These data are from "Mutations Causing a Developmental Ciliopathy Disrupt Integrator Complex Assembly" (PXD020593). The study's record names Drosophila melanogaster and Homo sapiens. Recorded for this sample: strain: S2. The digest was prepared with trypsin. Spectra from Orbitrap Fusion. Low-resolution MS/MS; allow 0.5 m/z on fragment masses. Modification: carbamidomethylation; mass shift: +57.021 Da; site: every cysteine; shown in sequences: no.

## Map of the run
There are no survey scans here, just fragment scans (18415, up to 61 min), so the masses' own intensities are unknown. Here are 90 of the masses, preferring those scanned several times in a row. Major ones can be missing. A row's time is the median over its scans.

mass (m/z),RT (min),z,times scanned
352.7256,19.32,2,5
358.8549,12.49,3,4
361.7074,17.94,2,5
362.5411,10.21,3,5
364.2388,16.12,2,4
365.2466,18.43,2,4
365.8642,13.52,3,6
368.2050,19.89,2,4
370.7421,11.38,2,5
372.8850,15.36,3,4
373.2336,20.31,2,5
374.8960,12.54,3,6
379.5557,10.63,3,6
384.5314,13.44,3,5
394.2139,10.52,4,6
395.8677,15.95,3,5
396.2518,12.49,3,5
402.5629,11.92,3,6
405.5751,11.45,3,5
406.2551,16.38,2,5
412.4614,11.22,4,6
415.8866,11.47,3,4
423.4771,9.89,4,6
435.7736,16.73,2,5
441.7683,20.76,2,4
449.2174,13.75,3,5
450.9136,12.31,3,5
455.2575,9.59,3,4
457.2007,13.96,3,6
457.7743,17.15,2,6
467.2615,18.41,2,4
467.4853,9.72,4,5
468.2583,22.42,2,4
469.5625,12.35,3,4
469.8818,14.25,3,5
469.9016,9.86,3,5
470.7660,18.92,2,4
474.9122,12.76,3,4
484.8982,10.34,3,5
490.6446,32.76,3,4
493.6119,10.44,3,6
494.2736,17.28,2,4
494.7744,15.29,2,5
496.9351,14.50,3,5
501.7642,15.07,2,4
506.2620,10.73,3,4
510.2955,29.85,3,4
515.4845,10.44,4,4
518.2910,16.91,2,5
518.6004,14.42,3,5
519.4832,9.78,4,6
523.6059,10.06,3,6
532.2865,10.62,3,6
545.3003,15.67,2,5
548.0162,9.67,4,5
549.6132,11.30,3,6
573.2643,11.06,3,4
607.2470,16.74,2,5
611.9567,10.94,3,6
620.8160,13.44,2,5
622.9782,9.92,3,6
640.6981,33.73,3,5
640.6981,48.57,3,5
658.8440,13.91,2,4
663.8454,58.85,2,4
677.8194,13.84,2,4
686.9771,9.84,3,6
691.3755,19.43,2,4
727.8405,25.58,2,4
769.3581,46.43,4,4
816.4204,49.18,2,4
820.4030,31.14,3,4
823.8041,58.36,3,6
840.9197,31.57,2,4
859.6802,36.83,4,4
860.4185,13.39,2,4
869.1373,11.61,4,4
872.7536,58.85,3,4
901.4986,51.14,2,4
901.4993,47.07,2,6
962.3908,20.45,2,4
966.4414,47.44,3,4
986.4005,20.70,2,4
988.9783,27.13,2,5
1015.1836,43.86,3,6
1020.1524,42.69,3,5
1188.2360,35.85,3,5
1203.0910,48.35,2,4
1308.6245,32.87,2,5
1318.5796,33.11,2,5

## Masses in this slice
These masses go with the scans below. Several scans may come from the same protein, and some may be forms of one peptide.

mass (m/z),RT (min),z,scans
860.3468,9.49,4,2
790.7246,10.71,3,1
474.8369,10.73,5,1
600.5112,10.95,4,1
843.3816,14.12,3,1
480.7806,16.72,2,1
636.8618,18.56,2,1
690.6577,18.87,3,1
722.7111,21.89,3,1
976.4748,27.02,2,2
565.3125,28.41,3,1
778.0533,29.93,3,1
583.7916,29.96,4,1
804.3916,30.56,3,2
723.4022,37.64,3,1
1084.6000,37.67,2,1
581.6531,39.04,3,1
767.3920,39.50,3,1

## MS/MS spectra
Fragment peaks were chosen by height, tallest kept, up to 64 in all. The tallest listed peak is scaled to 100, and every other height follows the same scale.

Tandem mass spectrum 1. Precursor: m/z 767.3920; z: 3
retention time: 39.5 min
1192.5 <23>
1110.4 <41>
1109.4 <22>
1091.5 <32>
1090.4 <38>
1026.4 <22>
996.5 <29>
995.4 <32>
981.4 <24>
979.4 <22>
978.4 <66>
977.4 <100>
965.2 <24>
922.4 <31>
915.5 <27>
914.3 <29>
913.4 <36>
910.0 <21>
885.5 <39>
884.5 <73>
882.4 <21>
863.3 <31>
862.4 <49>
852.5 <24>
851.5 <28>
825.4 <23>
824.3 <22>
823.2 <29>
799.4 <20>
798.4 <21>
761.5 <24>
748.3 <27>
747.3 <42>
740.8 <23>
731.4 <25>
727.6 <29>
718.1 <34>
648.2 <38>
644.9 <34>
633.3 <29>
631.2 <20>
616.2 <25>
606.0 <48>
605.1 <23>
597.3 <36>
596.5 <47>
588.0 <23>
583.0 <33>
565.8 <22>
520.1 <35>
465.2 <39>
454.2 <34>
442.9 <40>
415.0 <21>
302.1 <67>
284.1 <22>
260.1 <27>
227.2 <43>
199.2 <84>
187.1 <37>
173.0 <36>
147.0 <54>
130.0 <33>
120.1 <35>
Plausible peptides:
1) EKLCGPTEPCIMHFQVLLK	95%
From: Protocadherin beta-15 (PCDHB15, Q9Y5E8, Homo sapiens)
Fragment matches: [(120.1, "Imm-F"), (147.0, "y_1+"), (187.1, "y_3++"), (260.1, "y_2+"), (442.9, "y_7++"), (588.0, "b_5+"), (644.9, "y_10++"), (747.3, "y_6+"), (761.5, "p-H2O+++"), (884.5, "y_7+")]

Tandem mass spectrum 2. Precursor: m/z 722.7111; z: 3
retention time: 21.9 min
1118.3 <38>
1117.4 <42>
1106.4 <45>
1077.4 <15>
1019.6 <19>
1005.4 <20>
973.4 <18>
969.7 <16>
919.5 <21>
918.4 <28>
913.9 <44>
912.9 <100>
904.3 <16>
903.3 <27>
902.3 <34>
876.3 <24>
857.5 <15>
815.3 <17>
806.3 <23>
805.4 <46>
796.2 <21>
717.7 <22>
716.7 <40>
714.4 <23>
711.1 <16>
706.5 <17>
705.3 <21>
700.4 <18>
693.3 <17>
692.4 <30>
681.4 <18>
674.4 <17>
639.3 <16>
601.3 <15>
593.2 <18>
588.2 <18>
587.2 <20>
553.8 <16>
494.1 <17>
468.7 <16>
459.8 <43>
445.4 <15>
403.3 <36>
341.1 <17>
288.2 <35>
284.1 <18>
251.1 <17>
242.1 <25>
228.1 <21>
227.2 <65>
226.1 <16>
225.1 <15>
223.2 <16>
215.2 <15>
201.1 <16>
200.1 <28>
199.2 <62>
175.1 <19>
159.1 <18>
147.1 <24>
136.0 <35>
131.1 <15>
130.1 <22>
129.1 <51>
Plausible peptides:
1) KDHLVVILMGSASDISHSEK	99%
From: Bifunctional phosphoribosylaminoimidazole carboxylase/phosphoribosylaminoimidazole succinocarboxamide synthetase (Paics, Q9I7S8)
Fragment matches: [(147.1, "y_1+"), (403.3, "b_7++"), (459.8, "b_8++"), (494.1, "b_4+"), (553.8, "b_10++"), (587.2, "y_5+"), (593.2, "b_5+"), (681.4, "y_13++"), (692.4, "b_6+"), (693.3, "b_6+ isotope"), (716.7, "p-H2O+++"), (805.4, "b_7+"), (806.3, "b_7+ isotope"), (815.3, "y_7+"), (902.3, "y_8+"), (918.4, "b_8+"), (919.5, "b_8+ isotope"), (973.4, "y_9+"), (1019.6, "y_19++"), (1106.4, "b_10+"), (1117.4, "y_11+")]

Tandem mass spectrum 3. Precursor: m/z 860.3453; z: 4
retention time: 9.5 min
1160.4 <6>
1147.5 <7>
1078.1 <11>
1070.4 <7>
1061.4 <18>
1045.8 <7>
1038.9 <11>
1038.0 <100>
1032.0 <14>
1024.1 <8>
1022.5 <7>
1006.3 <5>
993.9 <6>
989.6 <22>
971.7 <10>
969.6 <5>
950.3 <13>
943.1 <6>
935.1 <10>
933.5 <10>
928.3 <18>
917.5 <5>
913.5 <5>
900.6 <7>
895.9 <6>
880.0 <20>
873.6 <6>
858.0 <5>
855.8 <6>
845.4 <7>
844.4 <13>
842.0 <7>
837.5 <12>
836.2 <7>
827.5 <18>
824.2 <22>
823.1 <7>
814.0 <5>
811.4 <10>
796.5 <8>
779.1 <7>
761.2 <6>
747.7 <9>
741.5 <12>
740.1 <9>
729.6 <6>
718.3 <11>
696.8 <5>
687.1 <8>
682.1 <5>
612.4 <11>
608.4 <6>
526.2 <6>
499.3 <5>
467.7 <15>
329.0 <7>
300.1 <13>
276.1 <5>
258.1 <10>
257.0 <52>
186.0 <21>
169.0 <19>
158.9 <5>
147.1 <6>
Plausible peptides:
1) ANAAPVEKHEDN[Deamidated]DDDQDDENSGEEEHSSPEK	35%
2) ANAAPVEKHEDNDDDQDDEN[Deamidated]SGEEEHSSPEK	25%
3) ANAAPVEKHEDNDDDQ[Deamidated]DDENSGEEEHSSPEK	10%
4) something unlisted	30%
Too few site-determining ions to place the modification firmly.
From: Chromosomal protein D1 (D1, P22058), if the peptide is right
Fragment matches (best match): [(147.1, "y_1+"), (169.0, "b_2-NH3+"), (186.0, "b_2+"), (257.0, "b_3+"), (276.1, "y_2+"), (300.1, "a_4+"), (608.4, "y_11++"), (696.8, "b_13++"), (933.5, "b_17++"), (1024.1, "y_18++"), (1038.0, "y_27+++")]

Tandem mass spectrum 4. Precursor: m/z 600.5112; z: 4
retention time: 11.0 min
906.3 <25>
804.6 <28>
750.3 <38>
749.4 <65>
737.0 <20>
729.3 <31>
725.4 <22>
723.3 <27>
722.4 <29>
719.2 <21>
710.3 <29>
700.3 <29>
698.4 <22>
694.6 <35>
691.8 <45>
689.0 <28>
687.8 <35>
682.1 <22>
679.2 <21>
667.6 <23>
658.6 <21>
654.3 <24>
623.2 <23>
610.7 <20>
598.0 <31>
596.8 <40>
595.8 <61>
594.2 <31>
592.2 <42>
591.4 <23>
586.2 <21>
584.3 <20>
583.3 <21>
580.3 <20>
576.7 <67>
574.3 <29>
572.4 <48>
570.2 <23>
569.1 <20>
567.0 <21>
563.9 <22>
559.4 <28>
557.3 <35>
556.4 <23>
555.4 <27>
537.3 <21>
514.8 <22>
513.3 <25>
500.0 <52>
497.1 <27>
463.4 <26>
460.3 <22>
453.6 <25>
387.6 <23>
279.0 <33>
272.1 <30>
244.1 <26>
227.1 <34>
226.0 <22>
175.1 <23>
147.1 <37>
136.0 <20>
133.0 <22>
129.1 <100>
Plausible peptides:
1) SRPDTCGQPEYDSPGSSDGMKK	90%
From: Zinc finger 30C (zf30C, O44122)
Fragment matches: [(129.1, "y_1-H2O+"), (136.0, "Imm-Y"), (147.1, "y_1+"), (244.1, "b_2+"), (279.0, "b_5++"), (463.4, "y_4+"), (500.0, "y_14+++ or b_9++"), (557.3, "b_5+"), (700.3, "b_6-NH3+"), (749.4, "y_14++"), (906.3, "y_9+")]

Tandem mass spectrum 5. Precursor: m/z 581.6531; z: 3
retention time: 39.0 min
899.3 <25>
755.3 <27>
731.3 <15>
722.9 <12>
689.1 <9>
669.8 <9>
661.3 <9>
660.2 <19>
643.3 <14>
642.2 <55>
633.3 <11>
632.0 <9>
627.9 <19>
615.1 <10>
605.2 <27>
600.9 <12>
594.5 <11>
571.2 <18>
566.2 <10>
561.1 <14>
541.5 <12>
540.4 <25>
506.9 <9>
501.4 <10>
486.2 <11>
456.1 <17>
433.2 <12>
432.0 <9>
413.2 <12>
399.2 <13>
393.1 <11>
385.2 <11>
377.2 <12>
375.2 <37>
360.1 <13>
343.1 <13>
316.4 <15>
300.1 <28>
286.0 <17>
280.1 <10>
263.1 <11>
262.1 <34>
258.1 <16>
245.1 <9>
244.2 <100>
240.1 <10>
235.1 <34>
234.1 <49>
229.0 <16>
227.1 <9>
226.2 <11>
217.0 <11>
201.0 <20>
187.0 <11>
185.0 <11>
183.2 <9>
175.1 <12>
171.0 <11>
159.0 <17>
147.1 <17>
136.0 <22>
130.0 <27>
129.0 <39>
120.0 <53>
Plausible peptides:
1) NFIWVAEQLADIVPK	99%
From: Bifunctional phosphoribosylaminoimidazole carboxylase/phosphoribosylaminoimidazole succinocarboxamide synthetase (Paics, Q9I7S8)
Fragment matches: [(120.0, "Imm-F"), (129.0, "y_1-H2O+"), (147.1, "y_1+"), (159.0, "Imm-W"), (234.1, "a_2+"), (244.2, "y_2+"), (262.1, "b_2+"), (343.1, "y_3+"), (375.2, "b_3+"), (456.1, "y_4+"), (506.9, "y_9++"), (561.1, "b_4+"), (571.2, "y_5+"), (642.2, "y_6+"), (643.3, "y_6+ isotope"), (660.2, "b_5+"), (661.3, "b_5+ isotope"), (731.3, "b_6+"), (755.3, "y_7+")]

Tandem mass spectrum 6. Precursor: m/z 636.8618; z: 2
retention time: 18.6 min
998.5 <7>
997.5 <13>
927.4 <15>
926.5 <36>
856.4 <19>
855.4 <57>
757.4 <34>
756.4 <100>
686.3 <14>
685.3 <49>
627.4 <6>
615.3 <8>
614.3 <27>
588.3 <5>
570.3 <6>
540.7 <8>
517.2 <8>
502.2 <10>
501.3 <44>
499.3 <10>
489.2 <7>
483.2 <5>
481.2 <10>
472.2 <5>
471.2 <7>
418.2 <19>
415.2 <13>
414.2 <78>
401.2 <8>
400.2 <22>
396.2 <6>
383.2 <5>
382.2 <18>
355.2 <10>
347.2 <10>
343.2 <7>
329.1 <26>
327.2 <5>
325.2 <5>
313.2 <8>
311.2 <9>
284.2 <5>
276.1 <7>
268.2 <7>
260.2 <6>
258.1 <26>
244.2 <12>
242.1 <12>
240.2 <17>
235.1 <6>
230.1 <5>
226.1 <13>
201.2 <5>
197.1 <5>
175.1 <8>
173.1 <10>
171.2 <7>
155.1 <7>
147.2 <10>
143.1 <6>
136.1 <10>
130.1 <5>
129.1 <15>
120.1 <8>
Plausible peptides:
1) SSTAAVAAISPGIK	99%
From: Chromosomal protein D1 (D1, P22058)
Fragment matches: [(129.1, "y_1-H2O+"), (147.2, "y_1+"), (175.1, "b_2+"), (242.1, "y_2-H2O+"), (258.1, "b_3-H2O+"), (260.2, "y_2+"), (276.1, "b_3+"), (329.1, "b_4-H2O+"), (343.2, "y_7++"), (347.2, "b_4+"), (396.2, "y_4-H2O+"), (400.2, "b_5-H2O+"), (401.2, "b_5-H2O+ isotope"), (414.2, "y_4+"), (415.2, "y_4+ isotope"), (418.2, "b_5+"), (483.2, "y_5-H2O+"), (489.2, "a_6+"), (499.3, "b_6-H2O+ or y_11++"), (501.3, "y_5+"), (502.2, "y_5+ isotope"), (517.2, "b_6+"), (570.3, "b_7-H2O+"), (588.3, "b_7+"), (614.3, "y_6+"), (615.3, "y_6+ isotope"), (685.3, "y_7+"), (686.3, "y_7+ isotope"), (756.4, "y_8+"), (757.4, "y_8+ isotope"), (855.4, "y_9+"), (856.4, "y_9+ isotope"), (926.5, "y_10+"), (927.4, "y_10+ isotope"), (997.5, "y_11+"), (998.5, "y_11+ isotope")]

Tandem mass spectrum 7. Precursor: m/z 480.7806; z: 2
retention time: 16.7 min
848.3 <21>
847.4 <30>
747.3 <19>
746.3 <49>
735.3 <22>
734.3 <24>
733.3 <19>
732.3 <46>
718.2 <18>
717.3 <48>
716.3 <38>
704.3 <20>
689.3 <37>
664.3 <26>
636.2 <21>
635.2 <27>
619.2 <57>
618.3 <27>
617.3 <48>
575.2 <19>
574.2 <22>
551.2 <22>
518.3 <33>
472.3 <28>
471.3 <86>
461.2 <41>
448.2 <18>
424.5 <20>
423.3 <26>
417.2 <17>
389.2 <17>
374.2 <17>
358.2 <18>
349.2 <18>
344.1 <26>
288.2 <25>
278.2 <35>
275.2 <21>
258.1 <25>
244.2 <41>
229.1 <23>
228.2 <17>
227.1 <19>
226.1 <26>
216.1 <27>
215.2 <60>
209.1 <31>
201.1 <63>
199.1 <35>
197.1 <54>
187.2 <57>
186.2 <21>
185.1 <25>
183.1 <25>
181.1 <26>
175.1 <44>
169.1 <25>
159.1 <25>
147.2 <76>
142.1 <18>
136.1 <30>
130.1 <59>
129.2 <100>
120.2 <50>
Plausible peptides:
1) LTGQIVAMK	99%
From: Cyclin-dependent kinase 1 (Cdk1, P23572)
Fragment matches: [(147.2, "y_1+"), (187.2, "a_2+"), (197.1, "b_2-H2O+"), (215.2, "b_2+"), (244.2, "a_3+"), (278.2, "y_2+"), (349.2, "y_3+"), (448.2, "y_4+"), (689.3, "y_6+"), (746.3, "y_7+"), (747.3, "y_7+ isotope"), (847.4, "y_8+"), (848.3, "y_8+ isotope")]

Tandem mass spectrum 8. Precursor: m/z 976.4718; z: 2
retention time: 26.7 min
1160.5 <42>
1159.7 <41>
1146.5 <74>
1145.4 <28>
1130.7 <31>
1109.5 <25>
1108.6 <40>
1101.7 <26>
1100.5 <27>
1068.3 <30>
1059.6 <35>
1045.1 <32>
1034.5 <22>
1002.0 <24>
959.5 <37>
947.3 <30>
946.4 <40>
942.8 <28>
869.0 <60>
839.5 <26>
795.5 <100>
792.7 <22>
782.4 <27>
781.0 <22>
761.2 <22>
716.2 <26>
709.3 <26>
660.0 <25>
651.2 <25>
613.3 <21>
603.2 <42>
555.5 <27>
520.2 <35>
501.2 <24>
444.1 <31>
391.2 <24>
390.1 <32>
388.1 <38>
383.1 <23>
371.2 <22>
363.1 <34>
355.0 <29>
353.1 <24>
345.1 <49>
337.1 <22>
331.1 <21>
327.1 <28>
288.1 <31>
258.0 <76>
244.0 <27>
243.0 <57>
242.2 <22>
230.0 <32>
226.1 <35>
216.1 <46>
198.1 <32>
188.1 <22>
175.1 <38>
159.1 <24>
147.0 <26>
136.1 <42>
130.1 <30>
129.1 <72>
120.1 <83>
Plausible peptides:
1) NTFPCWSTNQLTNQLK	99%
From: Cyclin-dependent kinase 1 (Cdk1, P23572)
Fragment matches: [(120.1, "Imm-F"), (129.1, "y_1-H2O+"), (147.0, "y_1+"), (159.1, "Imm-W"), (188.1, "a_2+"), (198.1, "b_2-H2O+"), (216.1, "b_2+"), (242.2, "y_2-H2O+"), (345.1, "b_3-H2O+"), (363.1, "b_3+"), (371.2, "y_3-NH3+"), (388.1, "y_3+"), (603.2, "y_5+"), (795.5, "y_13++"), (869.0, "y_14++"), (1059.6, "y_9+"), (1146.5, "y_10+")]

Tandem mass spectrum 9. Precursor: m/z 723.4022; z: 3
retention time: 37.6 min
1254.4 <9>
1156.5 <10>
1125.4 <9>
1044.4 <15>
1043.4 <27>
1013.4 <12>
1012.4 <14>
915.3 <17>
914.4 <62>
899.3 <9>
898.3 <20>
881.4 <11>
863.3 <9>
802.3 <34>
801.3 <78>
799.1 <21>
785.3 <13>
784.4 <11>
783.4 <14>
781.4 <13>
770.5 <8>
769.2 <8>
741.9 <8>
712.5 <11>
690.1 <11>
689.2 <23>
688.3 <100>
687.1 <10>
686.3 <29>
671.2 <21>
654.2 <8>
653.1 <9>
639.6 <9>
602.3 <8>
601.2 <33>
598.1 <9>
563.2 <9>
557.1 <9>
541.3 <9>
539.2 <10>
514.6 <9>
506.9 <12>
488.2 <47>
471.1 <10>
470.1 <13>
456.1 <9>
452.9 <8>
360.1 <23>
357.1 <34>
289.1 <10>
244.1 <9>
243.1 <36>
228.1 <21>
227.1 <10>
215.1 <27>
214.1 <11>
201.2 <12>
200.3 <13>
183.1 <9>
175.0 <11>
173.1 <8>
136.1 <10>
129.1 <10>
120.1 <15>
Plausible peptides:
1) IENLDTLVNLEILSLQANR	99%
From: Dynein axonemal assembly factor 1 homolog (sds22, Q9U3W5)
Fragment matches: [(175.0, "y_1+"), (215.1, "a_2+"), (243.1, "b_2+"), (289.1, "y_2+"), (357.1, "b_3+"), (360.1, "y_3+"), (470.1, "b_4+"), (488.2, "y_4+"), (506.9, "b_9++"), (563.2, "b_10++"), (601.2, "y_5+"), (602.3, "y_5+ isotope"), (671.2, "y_6-NH3+"), (686.3, "b_6+"), (687.1, "b_6+ isotope"), (688.3, "y_6+"), (689.2, "y_6+ isotope"), (741.9, "y_13++"), (781.4, "b_7-H2O+"), (783.4, "y_14-H2O++ or y_7-H2O+"), (801.3, "y_7+"), (802.3, "y_7+ isotope"), (881.4, "b_8-NH3+"), (898.3, "b_8+"), (899.3, "b_8+ isotope"), (914.4, "y_8+"), (915.3, "y_8+ isotope"), (1012.4, "b_9+"), (1043.4, "y_9+"), (1044.4, "y_9+ isotope"), (1125.4, "b_10+"), (1156.5, "y_10+")]

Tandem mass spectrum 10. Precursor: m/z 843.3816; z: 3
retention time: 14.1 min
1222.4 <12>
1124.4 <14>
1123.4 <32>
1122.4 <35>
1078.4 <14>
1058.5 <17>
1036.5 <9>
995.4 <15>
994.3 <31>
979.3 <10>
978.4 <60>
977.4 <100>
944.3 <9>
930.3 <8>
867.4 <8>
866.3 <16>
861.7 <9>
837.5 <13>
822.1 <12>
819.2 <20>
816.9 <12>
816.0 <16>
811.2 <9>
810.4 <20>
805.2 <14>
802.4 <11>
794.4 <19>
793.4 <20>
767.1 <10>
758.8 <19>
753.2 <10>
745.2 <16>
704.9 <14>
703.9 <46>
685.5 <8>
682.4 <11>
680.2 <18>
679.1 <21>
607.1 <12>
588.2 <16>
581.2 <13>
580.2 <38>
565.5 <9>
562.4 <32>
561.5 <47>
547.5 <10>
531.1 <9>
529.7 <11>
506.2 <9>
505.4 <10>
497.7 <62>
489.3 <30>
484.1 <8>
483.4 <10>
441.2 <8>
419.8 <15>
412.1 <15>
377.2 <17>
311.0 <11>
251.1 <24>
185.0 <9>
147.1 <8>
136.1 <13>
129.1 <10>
Plausible peptides:
1) [Acetyl]-AHMSHM[Oxidation]LQQPSGSTPSNVGSSSSR	85%
2) [Acetyl]-AHM[Oxidation]SHMLQQPSGSTPSNVGSSSSR	10%
Too few site-determining ions to place the modification firmly.
From: Cyclin-dependent kinase 9 (Cdk9, O17432)
Fragment matches (best match): [(251.1, "b_2+"), (377.2, "b_6++"), (489.3, "y_10++"), (497.7, "b_8++"), (561.5, "b_9++"), (580.2, "y_6+"), (581.2, "y_6+ isotope"), (588.2, "b_5-H2O+"), (679.1, "y_7+"), (682.4, "b_12++"), (703.9, "y_15++"), (753.2, "b_6+"), (793.4, "y_8+"), (837.5, "p-H2O+++"), (866.3, "b_7+"), (867.4, "b_7+ isotope"), (977.4, "y_10+"), (978.4, "y_10+ isotope"), (994.3, "b_8+"), (995.4, "b_8+ isotope"), (1078.4, "y_11+"), (1122.4, "b_9+"), (1222.4, "y_13+")]

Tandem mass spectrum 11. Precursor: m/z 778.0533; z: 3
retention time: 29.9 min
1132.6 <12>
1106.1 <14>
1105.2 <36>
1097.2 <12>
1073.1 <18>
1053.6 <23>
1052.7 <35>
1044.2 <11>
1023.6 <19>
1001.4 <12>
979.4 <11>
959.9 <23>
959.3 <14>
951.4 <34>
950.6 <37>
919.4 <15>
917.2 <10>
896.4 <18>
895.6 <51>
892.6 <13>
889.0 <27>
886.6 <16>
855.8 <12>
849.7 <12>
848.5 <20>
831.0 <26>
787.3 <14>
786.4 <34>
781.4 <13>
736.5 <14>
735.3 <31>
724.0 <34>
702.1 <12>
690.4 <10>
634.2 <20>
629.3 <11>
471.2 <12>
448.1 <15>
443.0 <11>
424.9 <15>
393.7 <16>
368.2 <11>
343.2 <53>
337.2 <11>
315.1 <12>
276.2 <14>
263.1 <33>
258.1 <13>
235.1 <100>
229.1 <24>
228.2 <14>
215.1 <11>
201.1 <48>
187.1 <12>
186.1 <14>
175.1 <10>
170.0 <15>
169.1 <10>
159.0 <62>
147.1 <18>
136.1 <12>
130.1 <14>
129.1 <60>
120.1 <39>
Plausible peptides:
1) DIWQEVDFRDEIPGLKDEK	99%
From: Ribosome biogenesis protein NOP53 (CG1785, Q9W3C2)
Fragment matches: [(120.1, "Imm-F"), (129.1, "y_1-H2O+"), (147.1, "y_1+"), (159.0, "Imm-W"), (201.1, "a_2+"), (229.1, "b_2+"), (258.1, "y_2-H2O+"), (276.2, "y_2+"), (393.7, "y_7++"), (724.0, "y_12++"), (781.4, "y_13++"), (786.4, "y_7+"), (787.3, "y_7+ isotope"), (831.0, "y_14++"), (886.6, "y_15-H2O++ or b_7+"), (895.6, "y_15++"), (959.9, "y_16++"), (1052.7, "y_17++")]

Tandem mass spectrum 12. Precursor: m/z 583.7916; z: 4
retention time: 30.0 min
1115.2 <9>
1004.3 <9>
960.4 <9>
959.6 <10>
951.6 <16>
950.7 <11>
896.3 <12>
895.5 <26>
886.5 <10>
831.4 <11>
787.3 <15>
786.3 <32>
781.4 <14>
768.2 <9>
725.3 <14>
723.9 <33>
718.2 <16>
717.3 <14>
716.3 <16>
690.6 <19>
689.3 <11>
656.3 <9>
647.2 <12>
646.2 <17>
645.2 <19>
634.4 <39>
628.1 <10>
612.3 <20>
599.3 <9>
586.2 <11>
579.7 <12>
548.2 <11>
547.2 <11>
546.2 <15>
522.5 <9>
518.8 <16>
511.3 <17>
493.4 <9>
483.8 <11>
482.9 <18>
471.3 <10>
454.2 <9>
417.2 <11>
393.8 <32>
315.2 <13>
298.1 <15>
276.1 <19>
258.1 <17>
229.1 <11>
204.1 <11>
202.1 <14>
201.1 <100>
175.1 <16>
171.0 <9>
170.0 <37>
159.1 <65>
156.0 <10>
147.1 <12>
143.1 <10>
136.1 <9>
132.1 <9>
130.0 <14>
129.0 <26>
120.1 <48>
The same neutral mass as scan 11, at another charge and at about the same time. Shared peaks include that scan's y_2+, y_7+, y_7++, y_12++, y_13++, y_14++, y_15++ and y_16++.
Plausible peptides:
1) DIWQEVDFRDEIPGLKDEK	99%
From: Ribosome biogenesis protein NOP53 (CG1785, Q9W3C2)
Fragment matches: [(120.1, "Imm-F"), (129.0, "y_1-H2O+"), (147.1, "y_1+"), (159.1, "Imm-W"), (201.1, "a_2+"), (229.1, "b_2+"), (276.1, "y_2+"), (393.8, "y_7++"), (689.3, "y_6+"), (723.9, "y_12++"), (781.4, "y_13++"), (786.3, "y_7+"), (787.3, "y_7+ isotope"), (831.4, "y_14++"), (886.5, "b_7+"), (895.5, "y_15++"), (959.6, "y_16++")]

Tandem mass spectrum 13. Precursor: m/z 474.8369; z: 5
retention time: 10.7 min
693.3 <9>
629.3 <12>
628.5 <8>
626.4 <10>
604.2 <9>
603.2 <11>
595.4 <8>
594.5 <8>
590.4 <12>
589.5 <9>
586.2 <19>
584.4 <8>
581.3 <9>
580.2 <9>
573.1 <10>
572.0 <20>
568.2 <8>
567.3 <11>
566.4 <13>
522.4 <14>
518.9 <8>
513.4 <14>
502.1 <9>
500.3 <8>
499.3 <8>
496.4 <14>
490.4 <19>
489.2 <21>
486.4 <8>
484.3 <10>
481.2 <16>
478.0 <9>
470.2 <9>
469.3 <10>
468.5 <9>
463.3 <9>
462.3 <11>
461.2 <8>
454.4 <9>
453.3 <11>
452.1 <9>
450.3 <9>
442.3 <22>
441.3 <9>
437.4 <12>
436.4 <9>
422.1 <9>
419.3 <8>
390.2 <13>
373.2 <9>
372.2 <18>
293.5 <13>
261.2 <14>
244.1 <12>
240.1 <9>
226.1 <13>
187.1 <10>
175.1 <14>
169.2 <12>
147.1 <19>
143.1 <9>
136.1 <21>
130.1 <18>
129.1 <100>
Plausible peptides:
1) KKEDDDEKPYHTINAPVENK	99%
From: Ribosome biogenesis protein NOP53 (CG1785, Q9W3C2)
Fragment matches: [(129.1, "y_1-H2O+ or b_2++"), (136.1, "Imm-Y"), (147.1, "y_1+"), (240.1, "b_2-NH3+"), (244.1, "y_2-NH3+"), (261.2, "y_2+"), (372.2, "y_3-H2O+"), (390.2, "y_3+"), (484.3, "b_4-NH3+"), (489.2, "y_4+"), (586.2, "y_5+"), (693.3, "b_11++")]

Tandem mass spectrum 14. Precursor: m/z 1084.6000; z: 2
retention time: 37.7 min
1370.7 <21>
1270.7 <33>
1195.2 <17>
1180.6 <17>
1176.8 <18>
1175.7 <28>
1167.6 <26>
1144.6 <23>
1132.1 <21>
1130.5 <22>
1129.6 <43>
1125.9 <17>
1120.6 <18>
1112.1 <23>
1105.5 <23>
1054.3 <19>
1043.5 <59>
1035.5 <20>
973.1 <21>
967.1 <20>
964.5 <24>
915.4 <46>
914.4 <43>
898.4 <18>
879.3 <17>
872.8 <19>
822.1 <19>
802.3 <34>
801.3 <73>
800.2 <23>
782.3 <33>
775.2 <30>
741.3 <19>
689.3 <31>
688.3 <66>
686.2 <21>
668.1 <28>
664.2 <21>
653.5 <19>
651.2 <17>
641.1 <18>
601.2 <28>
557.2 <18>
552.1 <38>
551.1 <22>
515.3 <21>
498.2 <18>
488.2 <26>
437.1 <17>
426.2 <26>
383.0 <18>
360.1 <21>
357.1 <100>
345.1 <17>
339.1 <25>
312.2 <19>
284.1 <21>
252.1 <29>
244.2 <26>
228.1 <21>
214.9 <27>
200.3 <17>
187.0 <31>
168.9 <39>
Same neutral mass as scan 9, at another charge and at about the same time. Shared peaks include scan 9's b_8+, y_3+, y_4+, y_5+, y_6+, y_7+, y_8+ and y_9+.
Plausible peptides:
1) IENLDTLVNLEILSLQANR	99%
From: Dynein axonemal assembly factor 1 homolog (sds22, Q9U3W5)
Fragment matches: [(339.1, "b_3-H2O+"), (357.1, "b_3+"), (360.1, "y_3+"), (488.2, "y_4+"), (557.2, "a_5+"), (601.2, "y_5+"), (686.2, "b_6+"), (688.3, "y_6+"), (689.3, "y_6+ isotope"), (782.3, "b_7-NH3+"), (801.3, "y_7+"), (802.3, "y_7+ isotope"), (898.4, "b_8+"), (914.4, "y_8+"), (1043.5, "y_9+"), (1270.7, "y_11+")]

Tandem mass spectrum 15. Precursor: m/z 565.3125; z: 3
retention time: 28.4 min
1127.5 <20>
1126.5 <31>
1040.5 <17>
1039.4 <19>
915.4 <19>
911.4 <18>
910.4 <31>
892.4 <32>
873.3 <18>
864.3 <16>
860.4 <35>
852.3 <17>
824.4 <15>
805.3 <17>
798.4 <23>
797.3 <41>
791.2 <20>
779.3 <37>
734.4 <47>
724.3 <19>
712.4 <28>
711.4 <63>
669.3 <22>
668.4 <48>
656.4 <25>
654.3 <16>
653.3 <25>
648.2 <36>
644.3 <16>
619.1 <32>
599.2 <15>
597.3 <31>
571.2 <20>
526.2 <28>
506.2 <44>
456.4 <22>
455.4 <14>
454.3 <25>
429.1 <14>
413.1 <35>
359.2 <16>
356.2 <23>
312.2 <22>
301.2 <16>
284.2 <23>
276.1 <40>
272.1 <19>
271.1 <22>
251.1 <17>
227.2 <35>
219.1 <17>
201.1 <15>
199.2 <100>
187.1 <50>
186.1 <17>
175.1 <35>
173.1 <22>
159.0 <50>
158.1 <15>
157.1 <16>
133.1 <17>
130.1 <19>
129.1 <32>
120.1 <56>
Plausible peptides:
1) LLGVNASELEAALTHR	99%
From: Unconventional myosin IC (Myo61F, Q23979)
Fragment matches: [(175.1, "y_1+"), (199.2, "a_2+"), (227.2, "b_2+"), (284.2, "b_3+"), (312.2, "y_2+"), (413.1, "y_3+"), (526.2, "y_4+"), (597.3, "y_5+"), (599.2, "y_11++"), (656.4, "y_12++"), (668.4, "y_6+"), (669.3, "y_6+ isotope"), (734.4, "y_14++"), (791.2, "y_15++"), (797.3, "y_7+"), (798.4, "y_7+ isotope"), (910.4, "y_8+"), (911.4, "y_8+ isotope"), (1039.4, "y_9+"), (1126.5, "y_10+"), (1127.5, "y_10+ isotope")]

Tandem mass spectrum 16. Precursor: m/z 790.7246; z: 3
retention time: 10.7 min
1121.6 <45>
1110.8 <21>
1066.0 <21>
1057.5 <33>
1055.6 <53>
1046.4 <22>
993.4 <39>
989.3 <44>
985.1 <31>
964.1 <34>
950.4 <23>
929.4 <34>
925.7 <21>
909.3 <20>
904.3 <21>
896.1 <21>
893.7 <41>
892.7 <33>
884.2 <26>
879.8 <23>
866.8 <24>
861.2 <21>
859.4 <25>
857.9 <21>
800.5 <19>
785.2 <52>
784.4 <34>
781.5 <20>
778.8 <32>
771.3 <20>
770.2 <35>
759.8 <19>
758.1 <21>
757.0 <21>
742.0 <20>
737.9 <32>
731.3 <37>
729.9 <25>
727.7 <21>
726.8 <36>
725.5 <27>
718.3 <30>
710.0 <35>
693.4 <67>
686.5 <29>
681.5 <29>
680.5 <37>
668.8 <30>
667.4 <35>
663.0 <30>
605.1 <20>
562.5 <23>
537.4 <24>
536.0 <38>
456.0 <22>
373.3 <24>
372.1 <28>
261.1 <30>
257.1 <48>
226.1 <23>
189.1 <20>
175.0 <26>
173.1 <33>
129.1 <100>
Plausible peptides:
1) KKEDDDEKPYHTINAPVENK	99%
From: Ribosome biogenesis protein NOP53 (CG1785, Q9W3C2)
Fragment matches: [(129.1, "y_1-H2O+ or b_2++"), (257.1, "b_2+"), (261.1, "y_2+"), (372.1, "y_3-H2O+"), (693.4, "b_11++"), (731.3, "b_6+"), (800.5, "b_13++"), (857.9, "b_14++"), (884.2, "y_8+ or b_15-H2O++"), (892.7, "b_15++"), (993.4, "y_17++"), (1046.4, "b_18-H2O++"), (1055.6, "b_18++"), (1057.5, "y_18++"), (1121.6, "y_19++")]

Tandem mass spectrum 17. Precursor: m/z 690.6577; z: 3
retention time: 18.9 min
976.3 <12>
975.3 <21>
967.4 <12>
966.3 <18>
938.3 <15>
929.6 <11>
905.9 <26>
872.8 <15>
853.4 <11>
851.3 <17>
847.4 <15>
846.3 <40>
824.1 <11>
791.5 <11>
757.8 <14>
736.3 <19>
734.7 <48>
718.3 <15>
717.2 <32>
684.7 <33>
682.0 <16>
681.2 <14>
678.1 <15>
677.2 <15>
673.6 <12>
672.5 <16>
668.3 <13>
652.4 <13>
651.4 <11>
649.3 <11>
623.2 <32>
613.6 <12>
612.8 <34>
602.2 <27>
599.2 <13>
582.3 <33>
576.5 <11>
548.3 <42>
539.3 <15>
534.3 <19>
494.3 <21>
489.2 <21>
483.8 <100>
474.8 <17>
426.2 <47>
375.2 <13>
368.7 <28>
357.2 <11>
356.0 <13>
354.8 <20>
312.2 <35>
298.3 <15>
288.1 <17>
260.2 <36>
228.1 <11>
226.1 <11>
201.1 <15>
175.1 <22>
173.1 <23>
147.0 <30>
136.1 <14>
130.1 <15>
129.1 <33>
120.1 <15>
Plausible peptides:
1) SIRHELDDEEEDLNDLK	99%
From: Ribosome biogenesis protein NOP53 (CG1785, Q9W3C2)
Fragment matches: [(129.1, "y_1-H2O+"), (147.0, "y_1+"), (173.1, "a_2+"), (201.1, "b_2+"), (260.2, "y_2+"), (312.2, "b_5++"), (368.7, "b_6++"), (375.2, "y_3+"), (426.2, "b_7++"), (483.8, "b_8++"), (489.2, "y_4+"), (494.3, "b_4+"), (539.3, "b_9-H2O++"), (548.3, "b_9++"), (602.2, "y_5+"), (612.8, "b_10++"), (623.2, "b_5+"), (677.2, "b_11++"), (684.7, "p-H2O+++"), (717.2, "y_6+"), (734.7, "b_12++"), (736.3, "b_6+"), (791.5, "b_13++"), (846.3, "y_7+"), (847.4, "y_7+ isotope"), (851.3, "b_7+"), (905.9, "b_15++"), (966.3, "b_8+"), (967.4, "b_8+ isotope"), (975.3, "y_8+"), (976.3, "y_8+ isotope")]

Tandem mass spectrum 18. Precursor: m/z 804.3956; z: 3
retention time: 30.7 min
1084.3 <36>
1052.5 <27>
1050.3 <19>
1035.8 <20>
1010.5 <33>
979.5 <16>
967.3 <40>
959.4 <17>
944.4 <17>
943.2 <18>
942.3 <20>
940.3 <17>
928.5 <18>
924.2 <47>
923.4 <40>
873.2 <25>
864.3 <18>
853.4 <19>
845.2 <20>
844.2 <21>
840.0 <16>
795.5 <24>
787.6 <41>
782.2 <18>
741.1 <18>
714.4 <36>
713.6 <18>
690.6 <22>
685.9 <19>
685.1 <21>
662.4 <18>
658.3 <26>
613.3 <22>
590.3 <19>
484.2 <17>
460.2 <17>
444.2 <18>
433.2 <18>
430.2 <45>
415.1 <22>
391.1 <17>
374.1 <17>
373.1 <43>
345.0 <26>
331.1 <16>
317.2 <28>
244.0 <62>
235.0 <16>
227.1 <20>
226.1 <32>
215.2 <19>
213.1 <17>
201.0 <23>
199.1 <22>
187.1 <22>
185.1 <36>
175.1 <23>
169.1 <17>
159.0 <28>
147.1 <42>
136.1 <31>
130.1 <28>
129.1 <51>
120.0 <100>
Plausible peptides:
1) ENFSSTGNFGFGIQEHIDLGIK as its M+1 isotope	90%
From: Large ribosomal subunit protein uL5 (RpL11, P46222)
Fragment matches: [(120.0, "Imm-F"), (129.1, "y_1-H2O+"), (147.1, "y_1+"), (159.0, "y_3++"), (226.1, "b_2-H2O+"), (244.0, "b_2+"), (317.2, "y_3+"), (373.1, "b_3-H2O+"), (391.1, "b_3+"), (430.2, "y_4+"), (460.2, "b_4-H2O+"), (658.3, "y_6+"), (787.6, "y_14++"), (795.5, "y_7+"), (844.2, "y_15++"), (873.2, "y_16++"), (923.4, "y_17++"), (967.3, "y_18++ or b_9-NH3+"), (1010.5, "y_19++"), (1052.5, "y_9+"), (1084.3, "y_20++")]

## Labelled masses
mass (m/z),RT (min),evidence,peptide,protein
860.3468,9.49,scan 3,ANAAPVEKHEDN[Deamidated]DDDQDDENSGEEEHSSPEK (only a guess),"D1, if the peptide is right"
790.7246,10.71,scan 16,KKEDDDEKPYHTINAPVENK,CG1785
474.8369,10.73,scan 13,KKEDDDEKPYHTINAPVENK,CG1785
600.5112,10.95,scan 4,SRPDTCGQPEYDSPGSSDGMKK,zf30C
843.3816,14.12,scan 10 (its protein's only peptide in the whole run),[Acetyl]-AHMSHM[Oxidation]LQQPSGSTPSNVGSSSSR (site uncertain),Cdk9 (rests on one peptide)
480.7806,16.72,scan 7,LTGQIVAMK,Cdk1
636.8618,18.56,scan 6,SSTAAVAAISPGIK,D1
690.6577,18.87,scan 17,SIRHELDDEEEDLNDLK,CG1785
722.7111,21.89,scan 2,KDHLVVILMGSASDISHSEK,Paics
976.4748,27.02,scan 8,NTFPCWSTNQLTNQLK,Cdk1
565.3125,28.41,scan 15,LLGVNASELEAALTHR,Myo61F
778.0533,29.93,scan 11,DIWQEVDFRDEIPGLKDEK,CG1785
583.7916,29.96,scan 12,DIWQEVDFRDEIPGLKDEK,CG1785
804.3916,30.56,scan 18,ENFSSTGNFGFGIQEHIDLGIK as its M+1 isotope,RpL11
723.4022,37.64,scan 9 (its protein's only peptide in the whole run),IENLDTLVNLEILSLQANR,sds22 (rests on one peptide)
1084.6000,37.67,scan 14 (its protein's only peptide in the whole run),IENLDTLVNLEILSLQANR,sds22 (rests on one peptide)
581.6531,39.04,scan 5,NFIWVAEQLADIVPK,Paics
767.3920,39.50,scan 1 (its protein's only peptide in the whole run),EKLCGPTEPCIMHFQVLLK,PCDHB15 (rests on one peptide)

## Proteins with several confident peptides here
- Scans 2 and 5: 2 peptides of Bifunctional phosphoribosylaminoimidazole carboxylase/phosphoribosylaminoimidazole succinocarboxamide synthetase (Paics, Q9I7S8). These scans cover residues 252-286 of its 429 residues.
- Scans 7 and 8: 2 peptides of Cyclin-dependent kinase 1 (Cdk1, P23572). These scans cover residues 25-33 and 239-254 of its 297 residues.
- Scans 11, 12, 13, 16 and 17: 3 peptides of Ribosome biogenesis protein NOP53 (CG1785, Q9W3C2). These scans cover residues 156-174, 293-312 and 350-366 of its 478 residues.